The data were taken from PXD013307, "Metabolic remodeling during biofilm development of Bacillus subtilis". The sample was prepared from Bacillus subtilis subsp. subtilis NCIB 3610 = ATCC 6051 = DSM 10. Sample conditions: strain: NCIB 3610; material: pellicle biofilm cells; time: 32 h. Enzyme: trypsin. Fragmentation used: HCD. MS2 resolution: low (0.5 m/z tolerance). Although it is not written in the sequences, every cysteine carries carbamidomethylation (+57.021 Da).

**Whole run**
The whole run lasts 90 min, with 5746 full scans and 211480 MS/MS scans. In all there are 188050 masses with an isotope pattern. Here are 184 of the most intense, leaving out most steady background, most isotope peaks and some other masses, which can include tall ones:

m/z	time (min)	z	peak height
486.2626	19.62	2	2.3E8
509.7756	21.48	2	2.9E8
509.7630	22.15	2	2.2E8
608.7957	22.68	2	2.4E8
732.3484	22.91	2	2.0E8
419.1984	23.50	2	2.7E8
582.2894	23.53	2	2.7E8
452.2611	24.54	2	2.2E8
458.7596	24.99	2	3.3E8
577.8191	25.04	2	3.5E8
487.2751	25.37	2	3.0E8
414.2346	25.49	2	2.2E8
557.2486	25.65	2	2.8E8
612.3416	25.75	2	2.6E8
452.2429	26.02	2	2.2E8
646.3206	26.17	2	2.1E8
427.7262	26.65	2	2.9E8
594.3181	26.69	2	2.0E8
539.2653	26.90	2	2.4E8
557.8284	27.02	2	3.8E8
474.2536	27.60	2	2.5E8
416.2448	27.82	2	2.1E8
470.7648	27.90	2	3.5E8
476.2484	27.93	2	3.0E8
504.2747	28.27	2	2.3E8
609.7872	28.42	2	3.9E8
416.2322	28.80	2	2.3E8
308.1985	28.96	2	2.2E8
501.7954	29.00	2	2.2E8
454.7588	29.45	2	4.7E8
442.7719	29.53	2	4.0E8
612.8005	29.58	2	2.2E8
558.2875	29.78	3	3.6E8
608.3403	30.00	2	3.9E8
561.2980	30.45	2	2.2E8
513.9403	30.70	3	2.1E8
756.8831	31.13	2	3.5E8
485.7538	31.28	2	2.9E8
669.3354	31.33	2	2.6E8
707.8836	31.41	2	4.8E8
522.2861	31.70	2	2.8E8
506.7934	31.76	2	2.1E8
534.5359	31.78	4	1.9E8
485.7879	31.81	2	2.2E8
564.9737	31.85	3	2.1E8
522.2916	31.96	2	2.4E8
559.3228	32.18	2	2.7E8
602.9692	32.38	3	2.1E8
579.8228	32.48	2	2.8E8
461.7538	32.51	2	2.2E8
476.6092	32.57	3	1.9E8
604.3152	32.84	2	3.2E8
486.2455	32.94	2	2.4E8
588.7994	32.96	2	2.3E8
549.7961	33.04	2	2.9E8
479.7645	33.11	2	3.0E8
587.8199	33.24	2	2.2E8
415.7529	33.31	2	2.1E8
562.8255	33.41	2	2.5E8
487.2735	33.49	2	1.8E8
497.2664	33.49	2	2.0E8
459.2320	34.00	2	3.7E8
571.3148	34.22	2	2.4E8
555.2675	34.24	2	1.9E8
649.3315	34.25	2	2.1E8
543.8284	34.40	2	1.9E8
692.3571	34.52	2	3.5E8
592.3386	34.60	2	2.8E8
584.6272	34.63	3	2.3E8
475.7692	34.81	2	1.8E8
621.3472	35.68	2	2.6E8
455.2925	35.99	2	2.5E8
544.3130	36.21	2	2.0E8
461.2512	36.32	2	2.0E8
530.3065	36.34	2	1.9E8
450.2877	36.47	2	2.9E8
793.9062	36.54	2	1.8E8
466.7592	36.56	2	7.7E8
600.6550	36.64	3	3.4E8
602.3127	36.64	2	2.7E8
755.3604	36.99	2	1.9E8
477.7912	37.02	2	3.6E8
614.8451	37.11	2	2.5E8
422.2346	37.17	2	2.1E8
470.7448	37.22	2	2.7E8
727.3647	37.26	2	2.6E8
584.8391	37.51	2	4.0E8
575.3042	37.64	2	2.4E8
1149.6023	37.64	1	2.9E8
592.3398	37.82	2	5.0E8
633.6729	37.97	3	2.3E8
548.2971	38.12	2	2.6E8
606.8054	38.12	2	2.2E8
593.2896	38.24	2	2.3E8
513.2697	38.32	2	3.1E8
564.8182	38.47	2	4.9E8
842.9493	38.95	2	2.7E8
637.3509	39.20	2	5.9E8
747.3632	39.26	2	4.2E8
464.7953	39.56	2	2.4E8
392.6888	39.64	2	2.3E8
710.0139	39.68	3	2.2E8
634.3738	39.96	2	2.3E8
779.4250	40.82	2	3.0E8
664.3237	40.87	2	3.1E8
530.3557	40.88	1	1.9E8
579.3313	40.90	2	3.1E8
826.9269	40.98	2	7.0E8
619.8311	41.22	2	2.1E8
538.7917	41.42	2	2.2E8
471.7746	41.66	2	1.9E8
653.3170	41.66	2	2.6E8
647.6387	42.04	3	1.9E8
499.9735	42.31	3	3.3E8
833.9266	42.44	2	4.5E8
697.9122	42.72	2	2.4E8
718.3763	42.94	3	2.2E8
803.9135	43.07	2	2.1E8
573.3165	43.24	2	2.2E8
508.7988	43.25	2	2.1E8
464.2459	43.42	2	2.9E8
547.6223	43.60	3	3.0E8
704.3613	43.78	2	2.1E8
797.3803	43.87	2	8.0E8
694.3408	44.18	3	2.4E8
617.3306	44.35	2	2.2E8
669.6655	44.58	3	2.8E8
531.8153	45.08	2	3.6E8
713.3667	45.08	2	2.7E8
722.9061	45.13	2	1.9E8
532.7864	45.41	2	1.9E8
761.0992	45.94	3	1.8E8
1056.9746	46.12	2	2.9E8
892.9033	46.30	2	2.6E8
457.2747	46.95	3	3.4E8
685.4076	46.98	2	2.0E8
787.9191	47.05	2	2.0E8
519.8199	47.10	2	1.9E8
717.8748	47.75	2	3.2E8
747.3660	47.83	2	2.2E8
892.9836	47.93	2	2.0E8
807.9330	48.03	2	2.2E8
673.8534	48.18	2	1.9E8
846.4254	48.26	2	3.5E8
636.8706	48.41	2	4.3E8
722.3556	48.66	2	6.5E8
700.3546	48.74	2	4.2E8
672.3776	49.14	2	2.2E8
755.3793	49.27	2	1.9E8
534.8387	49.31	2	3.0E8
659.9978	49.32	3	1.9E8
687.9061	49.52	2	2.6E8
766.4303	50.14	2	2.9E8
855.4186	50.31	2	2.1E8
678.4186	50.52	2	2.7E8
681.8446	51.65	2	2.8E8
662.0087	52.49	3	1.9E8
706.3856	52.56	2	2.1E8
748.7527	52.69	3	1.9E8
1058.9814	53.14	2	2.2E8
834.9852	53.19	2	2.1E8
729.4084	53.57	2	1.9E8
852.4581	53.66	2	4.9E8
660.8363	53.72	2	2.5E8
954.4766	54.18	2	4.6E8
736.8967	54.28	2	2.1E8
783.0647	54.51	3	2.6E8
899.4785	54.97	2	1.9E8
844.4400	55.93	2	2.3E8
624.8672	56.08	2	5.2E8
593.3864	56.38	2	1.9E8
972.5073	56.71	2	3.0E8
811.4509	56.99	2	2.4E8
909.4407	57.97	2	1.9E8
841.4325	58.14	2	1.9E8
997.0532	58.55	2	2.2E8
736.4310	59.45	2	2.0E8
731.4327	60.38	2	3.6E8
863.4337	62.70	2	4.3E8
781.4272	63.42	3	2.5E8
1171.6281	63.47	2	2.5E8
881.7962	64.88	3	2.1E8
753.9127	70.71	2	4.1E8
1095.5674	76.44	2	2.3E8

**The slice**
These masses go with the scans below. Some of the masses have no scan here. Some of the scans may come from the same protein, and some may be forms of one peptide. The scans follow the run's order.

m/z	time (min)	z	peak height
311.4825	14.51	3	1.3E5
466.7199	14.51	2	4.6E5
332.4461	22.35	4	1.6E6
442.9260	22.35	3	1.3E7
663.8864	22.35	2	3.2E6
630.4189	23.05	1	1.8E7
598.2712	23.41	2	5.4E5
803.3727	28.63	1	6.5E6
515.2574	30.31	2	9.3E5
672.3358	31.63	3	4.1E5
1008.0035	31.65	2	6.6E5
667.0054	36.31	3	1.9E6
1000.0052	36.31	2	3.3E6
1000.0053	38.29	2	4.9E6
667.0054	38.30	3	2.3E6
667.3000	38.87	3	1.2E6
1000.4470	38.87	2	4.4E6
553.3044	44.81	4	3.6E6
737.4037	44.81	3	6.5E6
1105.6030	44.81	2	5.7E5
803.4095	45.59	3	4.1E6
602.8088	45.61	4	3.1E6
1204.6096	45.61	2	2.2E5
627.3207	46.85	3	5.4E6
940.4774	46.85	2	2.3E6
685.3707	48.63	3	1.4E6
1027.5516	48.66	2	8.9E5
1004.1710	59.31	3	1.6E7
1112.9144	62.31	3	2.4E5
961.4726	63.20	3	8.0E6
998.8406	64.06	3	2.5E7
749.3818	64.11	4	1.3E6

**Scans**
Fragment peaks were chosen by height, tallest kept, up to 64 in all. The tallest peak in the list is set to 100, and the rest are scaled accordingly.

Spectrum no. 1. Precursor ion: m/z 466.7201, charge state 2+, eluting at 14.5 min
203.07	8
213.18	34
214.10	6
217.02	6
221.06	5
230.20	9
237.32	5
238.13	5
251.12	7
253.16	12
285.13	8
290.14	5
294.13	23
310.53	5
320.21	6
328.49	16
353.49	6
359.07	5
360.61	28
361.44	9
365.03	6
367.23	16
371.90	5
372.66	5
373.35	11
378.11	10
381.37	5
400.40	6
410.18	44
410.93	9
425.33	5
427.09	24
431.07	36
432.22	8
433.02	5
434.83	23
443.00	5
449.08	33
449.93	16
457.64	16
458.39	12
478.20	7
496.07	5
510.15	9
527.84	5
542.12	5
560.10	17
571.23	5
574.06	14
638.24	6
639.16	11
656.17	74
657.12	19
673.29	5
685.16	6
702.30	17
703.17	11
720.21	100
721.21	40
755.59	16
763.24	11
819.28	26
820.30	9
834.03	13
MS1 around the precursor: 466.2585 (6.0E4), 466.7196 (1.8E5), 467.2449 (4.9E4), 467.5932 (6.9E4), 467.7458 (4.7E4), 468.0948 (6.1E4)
Best hit: LVCEHM(ox)K, 0.99
Peak labels:
- b2, 213.18
- y2, 294.13
- y5^2, 360.61
- b3, 373.35
- y6^2, 410.18
- y3, 431.07
- y3 iso1, 432.22
- prec-18^2, 457.64
- y4-18, 542.12
- y4, 560.10
- b5, 639.16
- y5-18, 702.30
- y5, 720.21
- y5 iso1, 721.21
- y6, 819.28
- y6 iso1, 820.30

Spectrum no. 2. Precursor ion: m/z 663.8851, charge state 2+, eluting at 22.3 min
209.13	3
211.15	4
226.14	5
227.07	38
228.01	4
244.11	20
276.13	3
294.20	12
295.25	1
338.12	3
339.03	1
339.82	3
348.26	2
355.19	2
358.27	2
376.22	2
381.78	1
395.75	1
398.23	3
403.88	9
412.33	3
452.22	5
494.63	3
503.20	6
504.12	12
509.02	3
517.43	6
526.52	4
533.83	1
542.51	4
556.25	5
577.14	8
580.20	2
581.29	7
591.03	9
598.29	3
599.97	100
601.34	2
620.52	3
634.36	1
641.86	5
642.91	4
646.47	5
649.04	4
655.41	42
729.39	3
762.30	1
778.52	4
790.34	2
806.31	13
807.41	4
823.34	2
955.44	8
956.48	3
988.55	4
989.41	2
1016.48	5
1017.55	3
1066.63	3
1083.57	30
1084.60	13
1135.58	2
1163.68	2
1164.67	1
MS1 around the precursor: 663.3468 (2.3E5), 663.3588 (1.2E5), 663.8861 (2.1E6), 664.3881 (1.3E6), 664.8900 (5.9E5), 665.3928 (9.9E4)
Best hit: SRPTRPQPLFK, 0.99
Peak labels:
- b2-18, 226.14
- b2-17, 227.07
- b2, 244.11
- y2-18, 276.13
- y2, 294.20
- y4, 504.12
- y9^2, 542.51
- b5-18, 580.20
- b5-17, 581.29
- b10^2, 591.03
- b5, 598.29
- y10^2, 620.52
- y6, 729.39
- b7-17, 806.31
- b7-17 iso1, 807.41
- b7, 823.34
- b9-17, 1016.48
- b9-17 iso1, 1017.55
- y9-17, 1066.63
- y9, 1083.57
- y9 iso1, 1084.60

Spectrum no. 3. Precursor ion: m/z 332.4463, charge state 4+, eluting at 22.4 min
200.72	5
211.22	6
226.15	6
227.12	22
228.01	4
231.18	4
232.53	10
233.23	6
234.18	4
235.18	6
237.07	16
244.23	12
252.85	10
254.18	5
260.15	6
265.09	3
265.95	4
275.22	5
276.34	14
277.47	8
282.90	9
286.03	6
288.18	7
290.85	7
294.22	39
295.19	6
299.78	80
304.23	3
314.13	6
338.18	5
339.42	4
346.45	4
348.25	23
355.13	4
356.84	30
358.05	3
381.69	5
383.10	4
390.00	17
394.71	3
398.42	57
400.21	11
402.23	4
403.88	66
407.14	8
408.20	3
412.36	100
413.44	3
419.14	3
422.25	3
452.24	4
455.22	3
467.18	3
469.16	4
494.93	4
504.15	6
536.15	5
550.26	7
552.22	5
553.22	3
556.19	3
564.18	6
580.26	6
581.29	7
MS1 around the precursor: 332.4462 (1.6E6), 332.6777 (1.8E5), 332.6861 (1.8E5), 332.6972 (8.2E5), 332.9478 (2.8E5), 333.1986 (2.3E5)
Best hit: SRPTRPQPLFK, 0.99
Peak labels:
- b2-17, 227.12
- b2, 244.23
- y4^2, 252.85
- y2-18, 276.34
- y2, 294.22
- b5^2, 299.78
- b6^2, 348.25
- b7^2, 412.36

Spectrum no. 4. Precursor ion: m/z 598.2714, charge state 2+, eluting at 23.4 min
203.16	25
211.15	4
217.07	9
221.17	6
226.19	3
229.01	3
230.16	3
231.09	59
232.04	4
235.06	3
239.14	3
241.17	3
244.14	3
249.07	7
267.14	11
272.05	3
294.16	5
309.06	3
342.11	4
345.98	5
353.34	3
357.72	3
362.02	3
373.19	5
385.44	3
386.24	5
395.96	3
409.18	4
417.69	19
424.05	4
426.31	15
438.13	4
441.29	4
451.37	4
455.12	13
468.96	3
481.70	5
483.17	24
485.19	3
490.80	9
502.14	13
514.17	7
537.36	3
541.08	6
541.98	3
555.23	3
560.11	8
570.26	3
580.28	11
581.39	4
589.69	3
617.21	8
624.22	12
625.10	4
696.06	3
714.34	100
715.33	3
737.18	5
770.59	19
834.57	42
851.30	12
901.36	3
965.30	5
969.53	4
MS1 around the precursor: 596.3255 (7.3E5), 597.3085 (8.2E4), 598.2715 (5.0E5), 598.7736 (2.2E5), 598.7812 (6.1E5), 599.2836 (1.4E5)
Best hit: TEMPISQDM(ox)K, 0.99
Peak labels:
- a2, 203.16
- b2, 231.09
- y2, 294.16
- b3, 362.02
- y3, 409.18
- y7^2, 417.69
- b4-18, 441.29
- y8^2, 483.17
- y4, 537.36
- y5, 624.22
- y5 iso1, 625.10
- y6, 737.18
- y7, 834.57
- y8, 965.30

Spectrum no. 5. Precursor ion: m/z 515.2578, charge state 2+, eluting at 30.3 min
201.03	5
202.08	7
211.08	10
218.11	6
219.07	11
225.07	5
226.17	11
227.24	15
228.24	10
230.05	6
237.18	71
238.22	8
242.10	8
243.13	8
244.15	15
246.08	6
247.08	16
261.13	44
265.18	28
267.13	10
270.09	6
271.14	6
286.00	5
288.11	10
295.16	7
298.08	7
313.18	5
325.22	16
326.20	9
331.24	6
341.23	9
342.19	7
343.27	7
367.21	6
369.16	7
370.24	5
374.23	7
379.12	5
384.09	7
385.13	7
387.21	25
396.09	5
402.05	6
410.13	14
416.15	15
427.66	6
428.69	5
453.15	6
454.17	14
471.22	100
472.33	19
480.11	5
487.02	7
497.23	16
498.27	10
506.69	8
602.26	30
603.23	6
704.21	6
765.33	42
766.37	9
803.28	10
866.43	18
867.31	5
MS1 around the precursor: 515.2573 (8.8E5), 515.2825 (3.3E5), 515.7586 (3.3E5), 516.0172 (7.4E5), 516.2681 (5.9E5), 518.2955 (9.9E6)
Best hit: YTYMPINK, 0.99
Peak labels:
- a2, 237.18
- y2-17, 244.15
- b2-18, 247.08
- y2, 261.13
- b2, 265.18
- y3, 374.23
- b3-18, 410.13
- y4, 471.22
- y4 iso1, 472.33
- y5, 602.26
- y5 iso1, 603.23
- y6, 765.33
- y6 iso1, 766.37
- y7, 866.43
- y7 iso1, 867.31

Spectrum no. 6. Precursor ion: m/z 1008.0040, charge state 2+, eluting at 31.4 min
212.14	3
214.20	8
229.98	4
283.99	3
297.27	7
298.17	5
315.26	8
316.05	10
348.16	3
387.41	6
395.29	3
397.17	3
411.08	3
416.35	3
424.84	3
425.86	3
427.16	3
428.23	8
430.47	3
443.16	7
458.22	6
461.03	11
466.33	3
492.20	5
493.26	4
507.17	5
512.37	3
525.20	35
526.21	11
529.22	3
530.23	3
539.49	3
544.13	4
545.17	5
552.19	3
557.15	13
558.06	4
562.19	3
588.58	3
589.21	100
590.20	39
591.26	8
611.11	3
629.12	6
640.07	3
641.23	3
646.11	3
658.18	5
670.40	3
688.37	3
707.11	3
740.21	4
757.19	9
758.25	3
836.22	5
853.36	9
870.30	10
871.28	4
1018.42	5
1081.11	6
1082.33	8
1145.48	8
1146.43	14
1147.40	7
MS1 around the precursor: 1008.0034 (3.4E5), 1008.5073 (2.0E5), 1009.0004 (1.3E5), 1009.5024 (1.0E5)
Best hit: NVTQGEQIPAM(ox)AAVPPTM(ox)K, 0.99
Peak labels:
- b2, 214.20
- b3, 315.26
- y3, 395.29
- b4, 443.16
- y4, 492.20
- y10^2, 525.20
- y5, 589.21
- y5 iso1, 590.20
- b6-18, 611.11
- b6, 629.12
- y6, 688.37
- b7-17, 740.21
- b7, 757.19
- b7 iso1, 758.25
- b8-17, 853.36
- b8, 870.30
- b8 iso1, 871.28
- y11, 1145.48

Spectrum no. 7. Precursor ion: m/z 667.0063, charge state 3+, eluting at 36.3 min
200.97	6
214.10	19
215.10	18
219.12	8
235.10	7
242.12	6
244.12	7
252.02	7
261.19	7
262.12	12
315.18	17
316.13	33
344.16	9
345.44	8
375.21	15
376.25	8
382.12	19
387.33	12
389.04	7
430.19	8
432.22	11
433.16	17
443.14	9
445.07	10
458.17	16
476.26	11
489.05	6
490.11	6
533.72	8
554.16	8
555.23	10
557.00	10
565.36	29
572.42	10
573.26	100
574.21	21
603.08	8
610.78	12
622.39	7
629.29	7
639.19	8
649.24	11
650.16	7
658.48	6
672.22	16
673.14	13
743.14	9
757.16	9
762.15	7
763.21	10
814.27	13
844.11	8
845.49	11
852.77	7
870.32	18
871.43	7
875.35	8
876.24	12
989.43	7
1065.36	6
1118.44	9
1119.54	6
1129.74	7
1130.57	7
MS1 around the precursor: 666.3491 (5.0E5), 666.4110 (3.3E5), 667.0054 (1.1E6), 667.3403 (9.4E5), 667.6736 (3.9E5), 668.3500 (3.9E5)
Compared with scan 6, this peptide measures about 16.00 Da lighter. The peaks in common include scan 6's b2, b3, b4, b6, b7 and b8. Shifted by that mass: that scan's y4 to 476.26, y5 to 573.26, y6 to 672.22.
Best hit: NVTQGEQIPAM(ox)AAVPPTMK, 0.99
Peak labels:
- b2, 214.10
- b3, 315.18
- b4, 443.14
- y4-18, 458.17
- y4, 476.26
- y5-18, 555.23
- y11^2, 565.36
- y5, 573.26
- y5 iso1, 574.21
- b6, 629.29
- y6, 672.22
- y7, 743.14
- b7, 757.16
- y8, 814.27
- b8, 870.32
- b8 iso1, 871.43

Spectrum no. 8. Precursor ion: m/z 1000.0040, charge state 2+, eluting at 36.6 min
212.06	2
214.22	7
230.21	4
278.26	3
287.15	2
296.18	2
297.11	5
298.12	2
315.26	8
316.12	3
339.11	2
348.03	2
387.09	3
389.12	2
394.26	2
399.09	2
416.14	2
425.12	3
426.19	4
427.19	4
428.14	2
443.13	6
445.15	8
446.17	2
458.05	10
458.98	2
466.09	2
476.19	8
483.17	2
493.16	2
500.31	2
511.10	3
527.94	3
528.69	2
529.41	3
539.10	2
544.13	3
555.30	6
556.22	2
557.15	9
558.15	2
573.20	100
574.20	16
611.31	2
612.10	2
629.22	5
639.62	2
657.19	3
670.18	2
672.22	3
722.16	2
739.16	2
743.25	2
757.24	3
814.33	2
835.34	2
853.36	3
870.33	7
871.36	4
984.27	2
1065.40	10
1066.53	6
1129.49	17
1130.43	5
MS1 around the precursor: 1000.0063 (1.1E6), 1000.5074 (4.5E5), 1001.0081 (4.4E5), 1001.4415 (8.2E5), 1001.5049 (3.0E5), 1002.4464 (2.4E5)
Same neutral mass as scan 7, in a different charge state and at about the same time. Shared peaks include scan 7's b4, b6, b7, b8, y4, y5, y6 and y8.
Best hit: NVTQGEQIPAM(ox)AAVPPTMK, 0.99
Peak labels:
- a3, 287.15
- b3-18, 297.11
- b4-18, 425.12
- b4-17, 426.19
- b4, 443.13
- y4-18, 458.05
- y4-18 iso1, 458.98
- y4, 476.19
- y5-18, 555.30
- y5, 573.20
- y5 iso1, 574.20
- b6-17, 612.10
- b6, 629.22
- y6, 672.22
- b7-18, 739.16
- b7, 757.24
- y8, 814.33
- b8-17, 853.36
- b8, 870.33
- b8 iso1, 871.36
- y11, 1129.49
- y11 iso1, 1130.43

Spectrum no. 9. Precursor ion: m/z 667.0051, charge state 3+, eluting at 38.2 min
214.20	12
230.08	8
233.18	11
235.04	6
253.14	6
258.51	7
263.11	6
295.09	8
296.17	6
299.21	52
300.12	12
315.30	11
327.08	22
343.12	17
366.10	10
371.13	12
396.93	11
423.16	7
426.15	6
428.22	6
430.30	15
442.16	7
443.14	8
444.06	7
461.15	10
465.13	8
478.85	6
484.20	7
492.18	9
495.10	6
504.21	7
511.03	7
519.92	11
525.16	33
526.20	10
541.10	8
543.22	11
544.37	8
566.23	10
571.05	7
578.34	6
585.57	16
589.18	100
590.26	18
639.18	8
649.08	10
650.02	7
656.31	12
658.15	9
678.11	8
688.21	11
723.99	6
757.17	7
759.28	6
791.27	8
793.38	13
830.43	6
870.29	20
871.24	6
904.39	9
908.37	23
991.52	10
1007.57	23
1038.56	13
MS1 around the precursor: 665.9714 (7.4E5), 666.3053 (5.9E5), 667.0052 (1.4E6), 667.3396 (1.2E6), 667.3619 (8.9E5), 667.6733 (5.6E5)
The same neutral mass as scan 8, at another charge, but 2 min later. A modification may sit on another residue here, which would move the fragments between the two sites. The peaks in common include that scan's b4, b7 and b8.
Best hit: NVTQGEQIPAMAAVPPTM(ox)K, 0.99
Peak labels:
- b2, 214.20
- y5^2, 295.09
- b3 or b6^2, 315.30
- b4-17, 426.15
- b4, 443.14
- b9^2, 484.20
- y4, 492.18
- b10^2, 519.92
- b11^2, 585.57
- y5, 589.18
- y5 iso1, 590.26
- b13^2, 656.31
- y6, 688.21
- b7, 757.17
- y7, 759.28
- y8, 830.43
- b8, 870.29
- b8 iso1, 871.24
- b10, 1038.56

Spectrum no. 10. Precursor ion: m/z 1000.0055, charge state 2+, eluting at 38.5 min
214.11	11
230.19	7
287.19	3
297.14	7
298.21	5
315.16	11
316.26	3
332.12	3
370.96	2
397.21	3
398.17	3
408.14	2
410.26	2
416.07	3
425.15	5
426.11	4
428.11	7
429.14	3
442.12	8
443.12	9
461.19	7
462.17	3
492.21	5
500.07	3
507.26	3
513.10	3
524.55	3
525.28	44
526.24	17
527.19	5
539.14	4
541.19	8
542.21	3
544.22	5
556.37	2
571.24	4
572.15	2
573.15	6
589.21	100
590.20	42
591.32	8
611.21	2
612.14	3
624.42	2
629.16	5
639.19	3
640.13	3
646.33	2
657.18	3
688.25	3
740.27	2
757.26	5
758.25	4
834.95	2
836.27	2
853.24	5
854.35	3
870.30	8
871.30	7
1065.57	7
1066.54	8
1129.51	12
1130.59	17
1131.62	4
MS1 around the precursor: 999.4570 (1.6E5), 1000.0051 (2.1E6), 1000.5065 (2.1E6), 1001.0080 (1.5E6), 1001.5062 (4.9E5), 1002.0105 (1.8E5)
The same neutral mass as scan 7, in a different charge state, but 2 min later. A modification may sit on another residue here, which would move the fragments between the two sites. The peaks in common include scan 7's b2, b3, b4, b6, b7 and b8.
Best hit: NVTQGEQIPAMAAVPPTM(ox)K, 0.99
Peak labels:
- b2, 214.11
- a3, 287.19
- b3-18, 297.14
- b3, 315.16
- b4-18, 425.15
- b4, 443.12
- y4, 492.21
- b5, 500.07
- y5-18, 571.24
- y5, 589.21
- y5 iso1, 590.20
- b6-18, 611.21
- b6-17, 612.14
- b6, 629.16
- y6, 688.25
- b7-17, 740.27
- b7, 757.26
- b8-17, 853.24
- b8-17 iso1, 854.35
- b8, 870.30
- y11, 1129.51

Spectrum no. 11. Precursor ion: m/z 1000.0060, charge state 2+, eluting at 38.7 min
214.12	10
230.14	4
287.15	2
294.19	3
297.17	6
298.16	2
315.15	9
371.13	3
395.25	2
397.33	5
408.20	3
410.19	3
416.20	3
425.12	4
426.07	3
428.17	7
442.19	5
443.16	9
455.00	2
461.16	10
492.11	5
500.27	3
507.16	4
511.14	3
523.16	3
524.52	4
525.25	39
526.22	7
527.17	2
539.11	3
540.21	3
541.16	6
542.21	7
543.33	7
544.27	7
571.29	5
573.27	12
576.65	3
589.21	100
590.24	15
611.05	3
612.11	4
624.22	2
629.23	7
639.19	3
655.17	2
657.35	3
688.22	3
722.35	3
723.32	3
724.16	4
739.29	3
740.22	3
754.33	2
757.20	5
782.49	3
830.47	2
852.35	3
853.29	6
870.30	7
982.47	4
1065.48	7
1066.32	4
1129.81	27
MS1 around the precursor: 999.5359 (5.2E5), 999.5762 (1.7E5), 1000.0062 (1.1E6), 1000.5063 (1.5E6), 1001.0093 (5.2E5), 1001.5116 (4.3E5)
The same neutral mass as scan 7, in a different charge state, but 2 min later. A modification may sit on another residue here, which would move the fragments between the two sites. Shared peaks include scan 7's b2, b3, b4, b6, b7 and b8.
Best hit: NVTQGEQIPAMAAVPPTM(ox)K, 0.99
Peak labels:
- b2, 214.12
- a3, 287.15
- y2, 294.19
- b3-18, 297.17
- b3, 315.15
- y3, 395.25
- b4-18, 425.12
- b4, 443.16
- y4, 492.11
- b5, 500.27
- y5-18, 571.29
- y5, 589.21
- y5 iso1, 590.24
- b6-17, 612.11
- b6, 629.23
- y6, 688.22
- b7-18, 739.29
- b7-17, 740.22
- b7, 757.20
- y8, 830.47
- b8-18, 852.35
- b8-17, 853.29
- b8, 870.30
- y11, 1129.81

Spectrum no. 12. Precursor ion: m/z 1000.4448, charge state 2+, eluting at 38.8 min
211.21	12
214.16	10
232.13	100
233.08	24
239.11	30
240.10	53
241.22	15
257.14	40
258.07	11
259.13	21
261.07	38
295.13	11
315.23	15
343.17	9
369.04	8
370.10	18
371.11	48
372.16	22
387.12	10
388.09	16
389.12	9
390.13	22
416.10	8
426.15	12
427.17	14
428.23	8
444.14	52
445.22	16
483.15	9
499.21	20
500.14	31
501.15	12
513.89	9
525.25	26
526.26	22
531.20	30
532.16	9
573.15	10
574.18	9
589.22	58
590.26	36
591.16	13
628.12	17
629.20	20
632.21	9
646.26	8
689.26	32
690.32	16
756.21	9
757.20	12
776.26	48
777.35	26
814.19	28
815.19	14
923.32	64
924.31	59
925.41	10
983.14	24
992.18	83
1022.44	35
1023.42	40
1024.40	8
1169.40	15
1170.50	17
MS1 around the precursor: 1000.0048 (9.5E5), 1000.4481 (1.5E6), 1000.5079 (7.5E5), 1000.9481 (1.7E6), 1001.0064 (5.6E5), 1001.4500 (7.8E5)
Best hit: QQMEEQGFVFSGTSPDGR, 0.99
Peak labels:
- y2-18, 214.16
- y2, 232.13
- b2-18, 239.11
- b2-17, 240.10
- b2, 257.14
- b3-18, 370.10
- b3-17, 371.11
- b3, 388.09
- y4-18, 426.15
- y4-17, 427.17
- y4, 444.14
- y4 iso1, 445.22
- b4-18, 499.21
- b4-17, 500.14
- b4-17 iso1, 501.15
- y5, 531.20
- y5 iso1, 532.16
- b5-18, 628.12
- b5-17, 629.20
- y6, 632.21
- b5, 646.26
- y7, 689.26
- y7 iso1, 690.32
- b6-18, 756.21
- b6-17, 757.20
- y8, 776.26
- y8 iso1, 777.35
- b7-17, 814.19
- b7-17 iso1, 815.19
- y9, 923.32
- y10, 1022.44
- y11, 1169.40

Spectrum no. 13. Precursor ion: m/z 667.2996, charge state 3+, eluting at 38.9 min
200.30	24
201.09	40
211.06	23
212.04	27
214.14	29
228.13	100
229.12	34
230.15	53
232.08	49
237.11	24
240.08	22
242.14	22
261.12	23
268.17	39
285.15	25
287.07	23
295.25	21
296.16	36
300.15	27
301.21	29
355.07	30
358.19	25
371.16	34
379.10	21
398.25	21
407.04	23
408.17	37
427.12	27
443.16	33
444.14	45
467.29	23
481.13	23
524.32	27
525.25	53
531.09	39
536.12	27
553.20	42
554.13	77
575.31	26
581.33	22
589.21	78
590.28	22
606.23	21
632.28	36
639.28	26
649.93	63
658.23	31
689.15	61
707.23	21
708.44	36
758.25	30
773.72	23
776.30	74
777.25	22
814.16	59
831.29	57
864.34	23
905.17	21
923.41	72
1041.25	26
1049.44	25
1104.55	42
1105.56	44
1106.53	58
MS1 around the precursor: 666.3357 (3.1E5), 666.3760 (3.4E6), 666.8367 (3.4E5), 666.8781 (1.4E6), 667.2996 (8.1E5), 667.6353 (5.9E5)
Same neutral mass as scan 12, in a different charge state and at about the same time. The peaks in common include that scan's y2, y4, y5, y6, y7, y8 and y9.
Best hit: QQMEEQGFVFSGTSPDGR, 0.90
Peak labels:
- y2, 232.08
- b2-17, 240.08
- y4-17, 427.12
- y4, 444.14
- y5, 531.09
- y6, 632.28
- y7, 689.15
- y8, 776.30
- y8 iso1, 777.25
- b7, 831.29
- y9, 923.41

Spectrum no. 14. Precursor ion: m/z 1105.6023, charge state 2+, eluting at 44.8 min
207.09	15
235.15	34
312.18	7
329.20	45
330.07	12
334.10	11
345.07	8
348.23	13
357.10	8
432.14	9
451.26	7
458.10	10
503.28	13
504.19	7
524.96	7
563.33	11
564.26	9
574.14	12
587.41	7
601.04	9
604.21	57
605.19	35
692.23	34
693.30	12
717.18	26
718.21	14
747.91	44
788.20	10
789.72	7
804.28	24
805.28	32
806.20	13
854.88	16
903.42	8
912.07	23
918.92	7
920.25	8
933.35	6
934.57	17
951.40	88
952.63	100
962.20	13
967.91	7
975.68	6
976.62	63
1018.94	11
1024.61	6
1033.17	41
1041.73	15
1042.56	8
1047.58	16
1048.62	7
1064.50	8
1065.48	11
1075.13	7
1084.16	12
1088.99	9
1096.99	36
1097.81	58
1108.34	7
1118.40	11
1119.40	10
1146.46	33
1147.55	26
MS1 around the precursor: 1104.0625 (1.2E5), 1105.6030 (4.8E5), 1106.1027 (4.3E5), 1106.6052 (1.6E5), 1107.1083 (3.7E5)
Best hit: RGDYLGGTVQVIPHITNELK, 0.99
Peak labels:
- b3-17, 312.18
- b3, 329.20
- y4, 503.28
- y5, 604.21
- y6, 717.18
- y6 iso1, 718.21
- y8-18, 933.35
- y8, 951.40
- b10 or y9-17, 1047.58
- y9, 1064.50
- b11, 1146.46
- b11 iso1, 1147.55

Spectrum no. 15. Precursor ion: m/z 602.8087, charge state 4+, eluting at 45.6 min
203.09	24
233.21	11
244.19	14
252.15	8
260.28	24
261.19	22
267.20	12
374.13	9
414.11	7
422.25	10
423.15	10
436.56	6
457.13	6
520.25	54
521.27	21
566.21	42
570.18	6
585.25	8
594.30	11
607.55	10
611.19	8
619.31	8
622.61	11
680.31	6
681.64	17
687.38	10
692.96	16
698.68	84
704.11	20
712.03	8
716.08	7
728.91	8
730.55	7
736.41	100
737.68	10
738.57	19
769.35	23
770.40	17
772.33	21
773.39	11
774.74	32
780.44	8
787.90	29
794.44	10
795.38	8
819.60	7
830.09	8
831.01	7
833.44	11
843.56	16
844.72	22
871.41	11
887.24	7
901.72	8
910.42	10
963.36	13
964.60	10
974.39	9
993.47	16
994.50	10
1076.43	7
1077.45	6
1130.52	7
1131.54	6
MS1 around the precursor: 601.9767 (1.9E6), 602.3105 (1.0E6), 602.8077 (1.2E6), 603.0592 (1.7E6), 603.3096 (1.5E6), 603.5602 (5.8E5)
Best hit: SDIGRENVMYIHCTLVPYIK, 0.99
Peak labels:
- b2, 203.09
- y2, 260.28
- y4, 520.25
- y4 iso1, 521.27
- y9^2, 566.21
- y5, 619.31
- y10^2, 622.61
- y17^3, 698.68
- y11^2, 704.11
- y18^3, 736.41
- y12^2, 769.35
- b7, 772.33
- b7 iso1, 773.39
- y19^3, 774.74
- y7, 833.44
- b8, 871.41
- a9, 974.39
- y8, 993.47
- y8 iso1, 994.50
- y9, 1130.52

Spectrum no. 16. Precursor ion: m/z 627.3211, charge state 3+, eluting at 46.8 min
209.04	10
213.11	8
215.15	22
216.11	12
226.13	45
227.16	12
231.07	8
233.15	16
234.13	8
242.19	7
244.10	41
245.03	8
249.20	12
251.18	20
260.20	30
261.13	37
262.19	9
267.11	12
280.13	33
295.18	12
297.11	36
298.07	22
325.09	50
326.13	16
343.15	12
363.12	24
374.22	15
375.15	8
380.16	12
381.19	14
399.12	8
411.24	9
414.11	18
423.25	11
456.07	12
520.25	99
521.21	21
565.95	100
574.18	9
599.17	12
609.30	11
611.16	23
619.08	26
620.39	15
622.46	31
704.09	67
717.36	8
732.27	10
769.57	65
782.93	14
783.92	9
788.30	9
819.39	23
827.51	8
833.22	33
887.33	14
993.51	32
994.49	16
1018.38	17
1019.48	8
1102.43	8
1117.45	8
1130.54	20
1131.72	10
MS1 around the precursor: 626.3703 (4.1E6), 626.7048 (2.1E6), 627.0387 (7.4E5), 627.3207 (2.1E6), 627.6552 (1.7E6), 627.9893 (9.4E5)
Compared with scan 15, the neutral mass is about 528.26 Da lighter. The peaks in common include scan 15's y4, y7, y8, y9, y9^2, y10^2, y11^2 and y12^2. Moved by the same mass: that scan's b7 to 244.10 (b2 here), b8 to 343.15 (b3 here).
Best hit: ENVMYIHCTLVPYIK, 0.99
Peak labels:
- y2-18, 242.19
- b2, 244.10
- y2, 260.20
- b3-18, 325.09
- b3, 343.15
- y3, 423.25
- b4-18, 456.07
- y4, 520.25
- y4 iso1, 521.21
- y9^2, 565.95
- y5 or b5-18, 619.08
- y10^2, 622.46
- y11^2, 704.09
- y6 or b6-18, 732.27
- y12^2, 769.57
- y13^2, 819.39
- y7, 833.22
- b7, 887.33
- y8, 993.51
- y8 iso1, 994.49
- y9, 1130.54
- y9 iso1, 1131.72

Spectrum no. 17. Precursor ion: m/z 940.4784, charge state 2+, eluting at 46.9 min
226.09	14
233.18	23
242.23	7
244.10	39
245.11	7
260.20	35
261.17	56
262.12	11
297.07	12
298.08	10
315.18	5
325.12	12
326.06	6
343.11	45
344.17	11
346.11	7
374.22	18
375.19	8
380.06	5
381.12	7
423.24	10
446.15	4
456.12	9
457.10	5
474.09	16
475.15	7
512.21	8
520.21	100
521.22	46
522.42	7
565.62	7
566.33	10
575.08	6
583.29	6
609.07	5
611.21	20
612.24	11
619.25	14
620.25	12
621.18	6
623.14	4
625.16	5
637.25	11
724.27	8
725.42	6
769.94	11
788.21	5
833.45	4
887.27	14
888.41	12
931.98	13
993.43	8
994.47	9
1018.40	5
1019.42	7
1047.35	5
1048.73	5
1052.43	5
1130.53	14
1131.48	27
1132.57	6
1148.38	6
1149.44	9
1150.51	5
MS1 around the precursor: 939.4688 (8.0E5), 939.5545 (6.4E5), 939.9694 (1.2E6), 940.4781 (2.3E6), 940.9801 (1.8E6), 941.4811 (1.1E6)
The same neutral mass as scan 16, at another charge and at about the same time. The peaks in common include that scan's b3, b7, y2, y3, y4, y7, y8 and y9.
Best hit: ENVMYIHCTLVPYIK, 0.99
Peak labels:
- b2-18, 226.09
- y2-18, 242.23
- b2, 244.10
- y2, 260.20
- a3, 315.18
- b3-18, 325.12
- b3, 343.11
- y3, 423.24
- a4, 446.15
- b4-18, 456.12
- b4, 474.09
- b4 iso1, 475.15
- y4, 520.21
- y4 iso1, 521.22
- a5, 609.07
- y5 or b5-18, 619.25
- b5, 637.25
- y7, 833.45
- b7, 887.27
- y8, 993.43
- a8, 1019.42
- b8, 1047.35
- y9, 1130.53
- b9-17, 1131.48
- b9-17 iso1, 1132.57
- b9, 1148.38

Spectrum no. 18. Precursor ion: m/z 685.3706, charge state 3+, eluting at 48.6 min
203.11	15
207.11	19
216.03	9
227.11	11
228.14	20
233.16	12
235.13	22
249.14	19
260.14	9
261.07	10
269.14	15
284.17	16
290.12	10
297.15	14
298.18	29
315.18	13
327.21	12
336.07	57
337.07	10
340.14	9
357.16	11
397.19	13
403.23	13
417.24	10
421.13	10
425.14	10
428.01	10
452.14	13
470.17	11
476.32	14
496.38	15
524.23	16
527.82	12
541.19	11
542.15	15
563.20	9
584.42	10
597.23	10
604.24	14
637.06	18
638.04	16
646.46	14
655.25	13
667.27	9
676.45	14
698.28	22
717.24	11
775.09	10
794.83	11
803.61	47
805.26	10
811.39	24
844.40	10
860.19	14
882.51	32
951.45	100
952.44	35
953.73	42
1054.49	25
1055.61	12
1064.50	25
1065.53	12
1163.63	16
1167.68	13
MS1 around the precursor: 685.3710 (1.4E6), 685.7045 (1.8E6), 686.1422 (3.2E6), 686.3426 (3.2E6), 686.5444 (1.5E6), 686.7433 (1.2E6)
Against scan 14, this peptide measures about 156.10 Da lighter. The peaks in common include that scan's y5, y6, y8 and y9.
Best hit: GDYLGGTVQVIPHITNELK, 0.99
Peak labels:
- y2, 260.14
- b3, 336.07
- y8^2, 476.32
- b6, 563.20
- y5, 604.24
- y11^2, 646.46
- y6, 717.24
- y14^2, 775.09
- y15^2, 803.61
- y16^2, 860.19
- y8, 951.45
- y8 iso1, 952.44
- y9, 1064.50
- y9 iso1, 1065.53
- y10, 1163.63

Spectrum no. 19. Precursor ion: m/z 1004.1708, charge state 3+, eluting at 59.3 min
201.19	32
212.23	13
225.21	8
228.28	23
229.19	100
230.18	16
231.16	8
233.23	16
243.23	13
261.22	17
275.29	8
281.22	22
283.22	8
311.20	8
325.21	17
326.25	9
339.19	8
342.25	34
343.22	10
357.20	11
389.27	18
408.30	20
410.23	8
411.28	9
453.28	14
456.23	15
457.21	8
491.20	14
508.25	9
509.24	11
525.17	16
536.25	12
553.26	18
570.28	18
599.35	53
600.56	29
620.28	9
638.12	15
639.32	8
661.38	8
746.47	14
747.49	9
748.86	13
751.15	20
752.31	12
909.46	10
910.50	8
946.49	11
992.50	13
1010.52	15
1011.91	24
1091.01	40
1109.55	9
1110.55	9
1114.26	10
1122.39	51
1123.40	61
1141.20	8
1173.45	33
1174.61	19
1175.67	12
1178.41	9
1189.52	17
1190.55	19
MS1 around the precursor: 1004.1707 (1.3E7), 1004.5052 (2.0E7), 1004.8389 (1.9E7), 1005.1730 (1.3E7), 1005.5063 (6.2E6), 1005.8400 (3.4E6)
Best hit: VELNNPTPYFTELTAFYTYM(ox)PINKK, 0.99
Peak labels:
- a2, 201.19
- b2, 229.19
- y2, 275.29
- b3, 342.25
- y3, 389.27
- b4, 456.23
- b5-17, 553.26
- b5, 570.28
- y5, 599.35
- y6, 746.47
- y6 iso1, 747.49
- y7, 909.46
- y8, 1010.52
- y18^2, 1122.39
- y9, 1173.45
- y9 iso1, 1174.61

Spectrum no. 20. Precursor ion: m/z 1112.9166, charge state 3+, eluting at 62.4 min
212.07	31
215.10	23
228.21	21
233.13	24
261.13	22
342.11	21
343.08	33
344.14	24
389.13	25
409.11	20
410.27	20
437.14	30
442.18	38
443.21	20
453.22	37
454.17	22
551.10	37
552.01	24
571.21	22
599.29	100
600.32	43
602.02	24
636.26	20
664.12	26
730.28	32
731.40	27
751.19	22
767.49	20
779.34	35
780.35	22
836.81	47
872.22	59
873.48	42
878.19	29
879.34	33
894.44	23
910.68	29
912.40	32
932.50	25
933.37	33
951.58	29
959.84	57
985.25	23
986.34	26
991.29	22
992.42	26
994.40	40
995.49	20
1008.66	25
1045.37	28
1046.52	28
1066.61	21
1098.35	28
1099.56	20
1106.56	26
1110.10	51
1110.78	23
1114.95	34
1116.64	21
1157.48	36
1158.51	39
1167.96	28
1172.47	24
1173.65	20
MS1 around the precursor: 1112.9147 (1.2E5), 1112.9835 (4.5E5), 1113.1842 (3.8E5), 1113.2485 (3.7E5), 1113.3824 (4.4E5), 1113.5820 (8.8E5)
Best hit: TLKVELNNPTPYFTELTAFYTYMPINKK, 0.90
Peak labels:
- b2, 215.10
- b3, 343.08
- y3, 389.13
- b4, 442.18
- b5, 571.21
- y5, 599.29
- y5 iso1, 600.32
- y6, 730.28
- b8-18, 894.44
- y15^2, 910.68
- b8, 912.40
- b9-17, 992.42
- y8, 994.40
- y8 iso1, 995.49
- y9, 1157.48
- b20^2, 1172.47

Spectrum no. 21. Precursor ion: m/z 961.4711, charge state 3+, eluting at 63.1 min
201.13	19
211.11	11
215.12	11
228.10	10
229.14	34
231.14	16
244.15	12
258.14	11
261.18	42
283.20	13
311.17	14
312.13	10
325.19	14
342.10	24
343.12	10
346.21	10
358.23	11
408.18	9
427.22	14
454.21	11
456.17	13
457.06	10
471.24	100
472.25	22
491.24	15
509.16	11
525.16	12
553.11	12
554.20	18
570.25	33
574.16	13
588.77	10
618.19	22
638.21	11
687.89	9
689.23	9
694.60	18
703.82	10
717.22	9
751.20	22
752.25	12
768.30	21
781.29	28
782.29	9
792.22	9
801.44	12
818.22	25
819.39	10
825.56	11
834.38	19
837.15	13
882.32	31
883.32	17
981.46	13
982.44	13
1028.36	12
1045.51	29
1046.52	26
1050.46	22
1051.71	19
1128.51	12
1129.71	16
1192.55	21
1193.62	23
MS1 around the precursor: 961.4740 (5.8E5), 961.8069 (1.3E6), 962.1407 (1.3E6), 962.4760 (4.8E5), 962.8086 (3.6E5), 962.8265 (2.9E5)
Against scan 19, this peptide measures about 128.10 Da lighter. Recurring here: scan 19's b2, b3, b4 and b5. Shifted by that mass: that scan's y3 to 261.18 (y2 here), y5 to 471.24 (y4 here), y6 to 618.19 (y5 here), y7 to 781.29 (y6 here), y8 to 882.32 (y7 here).
Best hit: VELNNPTPYFTELTAFYTYM(ox)PINK, 0.99
Peak labels:
- a2, 201.13
- b2-18, 211.11
- b2, 229.14
- y2, 261.18
- b3, 342.10
- y4-17, 454.21
- b4, 456.17
- y4, 471.24
- y4 iso1, 472.25
- b5-17, 553.11
- b5, 570.25
- y5, 618.19
- b7, 768.30
- y6, 781.29
- y6 iso1, 782.29
- y7, 882.32
- y7 iso1, 883.32
- b9, 1028.36
- y8, 1045.51
- b18^2, 1051.71
- y9, 1192.55

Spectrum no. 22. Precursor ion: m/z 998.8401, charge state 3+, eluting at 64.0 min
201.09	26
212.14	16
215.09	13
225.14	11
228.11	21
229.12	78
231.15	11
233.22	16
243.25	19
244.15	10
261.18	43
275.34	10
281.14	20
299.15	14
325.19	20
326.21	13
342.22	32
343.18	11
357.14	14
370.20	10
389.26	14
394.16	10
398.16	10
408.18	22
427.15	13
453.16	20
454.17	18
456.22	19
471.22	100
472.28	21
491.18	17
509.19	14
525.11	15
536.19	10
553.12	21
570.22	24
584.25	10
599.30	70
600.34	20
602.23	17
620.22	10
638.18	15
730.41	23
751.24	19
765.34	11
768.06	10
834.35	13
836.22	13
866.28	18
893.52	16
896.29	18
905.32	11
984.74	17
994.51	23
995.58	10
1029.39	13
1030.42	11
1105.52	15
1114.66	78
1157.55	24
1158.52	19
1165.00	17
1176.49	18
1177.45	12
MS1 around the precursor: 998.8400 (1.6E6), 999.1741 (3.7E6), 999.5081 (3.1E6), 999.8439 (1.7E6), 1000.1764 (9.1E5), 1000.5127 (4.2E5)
Compared with scan 19, this peptide measures about 15.99 Da lighter. Recurring here: scan 19's b2, b3, b4, b5, y3 and y5. Moved by the same mass: scan 19's y6 to 730.41, y7 to 893.52, y8 to 994.51, y9 to 1157.55.
Best hit: VELNNPTPYFTELTAFYTYMPINKK, 0.99
Peak labels:
- a2, 201.09
- b2, 229.12
- b3, 342.22
- y3, 389.26
- b4, 456.22
- b5, 570.22
- y5, 599.30
- y5 iso1, 600.34
- y6, 730.41
- y7, 893.52
- y8, 994.51
- y8 iso1, 995.58
- y9, 1157.55

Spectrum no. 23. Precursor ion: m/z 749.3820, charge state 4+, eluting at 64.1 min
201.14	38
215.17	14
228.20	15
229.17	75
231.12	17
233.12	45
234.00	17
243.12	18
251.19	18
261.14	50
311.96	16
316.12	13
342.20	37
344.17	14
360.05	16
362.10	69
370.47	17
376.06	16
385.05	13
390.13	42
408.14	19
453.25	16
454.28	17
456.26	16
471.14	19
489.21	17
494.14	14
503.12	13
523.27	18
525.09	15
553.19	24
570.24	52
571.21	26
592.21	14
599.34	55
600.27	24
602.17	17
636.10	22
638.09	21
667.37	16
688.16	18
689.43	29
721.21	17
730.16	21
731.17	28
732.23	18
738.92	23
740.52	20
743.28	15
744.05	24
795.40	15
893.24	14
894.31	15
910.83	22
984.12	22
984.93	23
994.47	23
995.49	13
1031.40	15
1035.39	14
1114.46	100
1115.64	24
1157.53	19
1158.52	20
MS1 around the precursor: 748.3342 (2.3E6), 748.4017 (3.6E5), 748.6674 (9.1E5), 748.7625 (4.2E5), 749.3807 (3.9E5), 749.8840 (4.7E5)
The same neutral mass as scan 22, in a different charge state and at about the same time. Shared peaks include that scan's b2, b3, b4, b5, y5, y8 and y9.
Best hit: VELNNPTPYFTELTAFYTYMPINKK, 0.98
Peak labels:
- a2, 201.14
- b2, 229.17
- b3, 342.20
- b4, 456.26
- b5-17, 553.19
- b5, 570.24
- b5 iso1, 571.21
- y5, 599.34
- y5 iso1, 600.27
- b6, 667.37
- y12^2, 738.92
- y13^2, 795.40
- y16^2, 984.12
- y8, 994.47
- y8 iso1, 995.49
- y18^2, 1114.46
- y9, 1157.53
- b10-17, 1158.52

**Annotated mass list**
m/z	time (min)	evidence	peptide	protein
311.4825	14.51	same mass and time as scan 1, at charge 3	LVCEHM(ox)K	pyrG
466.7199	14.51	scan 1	LVCEHM(ox)K	pyrG
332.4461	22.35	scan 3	SRPTRPQPLFK	pyrG
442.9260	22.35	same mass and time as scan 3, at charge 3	SRPTRPQPLFK	pyrG
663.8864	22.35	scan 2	SRPTRPQPLFK	pyrG
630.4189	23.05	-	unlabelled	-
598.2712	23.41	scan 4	TEMPISQDM(ox)K	pyrG
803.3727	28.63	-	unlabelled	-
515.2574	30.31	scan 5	YTYMPINK	a variant or close relative of oppA
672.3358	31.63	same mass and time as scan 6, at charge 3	NVTQGEQIPAM(ox)AAVPPTM(ox)K	a variant or close relative of oppA
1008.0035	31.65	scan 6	NVTQGEQIPAM(ox)AAVPPTM(ox)K	a variant or close relative of oppA
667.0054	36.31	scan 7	NVTQGEQIPAM(ox)AAVPPTMK	a variant or close relative of oppA
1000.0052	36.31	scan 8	NVTQGEQIPAM(ox)AAVPPTMK	a variant or close relative of oppA
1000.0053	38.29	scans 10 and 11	NVTQGEQIPAMAAVPPTM(ox)K	a variant or close relative of oppA
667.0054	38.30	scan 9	NVTQGEQIPAMAAVPPTM(ox)K	a variant or close relative of oppA
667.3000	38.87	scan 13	QQMEEQGFVFSGTSPDGR	pyrG
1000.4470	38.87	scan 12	QQMEEQGFVFSGTSPDGR	pyrG
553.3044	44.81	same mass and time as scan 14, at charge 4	RGDYLGGTVQVIPHITNELK	pyrG
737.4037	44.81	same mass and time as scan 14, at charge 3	RGDYLGGTVQVIPHITNELK	pyrG
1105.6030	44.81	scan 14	RGDYLGGTVQVIPHITNELK	pyrG
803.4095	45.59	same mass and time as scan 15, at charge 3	SDIGRENVMYIHCTLVPYIK	pyrG
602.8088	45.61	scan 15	SDIGRENVMYIHCTLVPYIK	pyrG
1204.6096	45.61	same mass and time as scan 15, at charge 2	SDIGRENVMYIHCTLVPYIK	pyrG
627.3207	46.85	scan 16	ENVMYIHCTLVPYIK	pyrG
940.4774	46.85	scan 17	ENVMYIHCTLVPYIK	pyrG
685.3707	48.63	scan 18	GDYLGGTVQVIPHITNELK	pyrG
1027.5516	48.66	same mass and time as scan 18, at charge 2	GDYLGGTVQVIPHITNELK	pyrG
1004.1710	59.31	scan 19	VELNNPTPYFTELTAFYTYM(ox)PINKK	a variant or close relative of oppA
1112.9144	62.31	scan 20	TLKVELNNPTPYFTELTAFYTYMPINKK	a variant or close relative of oppA
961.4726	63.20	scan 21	VELNNPTPYFTELTAFYTYM(ox)PINK	a variant or close relative of oppA
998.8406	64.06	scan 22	VELNNPTPYFTELTAFYTYMPINKK	a variant or close relative of oppA
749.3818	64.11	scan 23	VELNNPTPYFTELTAFYTYMPINKK	a variant or close relative of oppA

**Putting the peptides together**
- Scans 1, 2, 3, 4, 12, 13, 14, 15, 16, 17 and 18: 8 peptides of CTP synthase (pyrG, P13242). These scans cover residues 104-123, 163-182, 213-222, 260-266, 471-488 and 512-522 of its 535 residues.
- Scans 5, 6, 7, 8, 9, 10, 11, 19, 20, 21, 22 and 23: 5 peptides of Oligopeptide-binding protein OppA (oppA, P24141) or of its close relatives.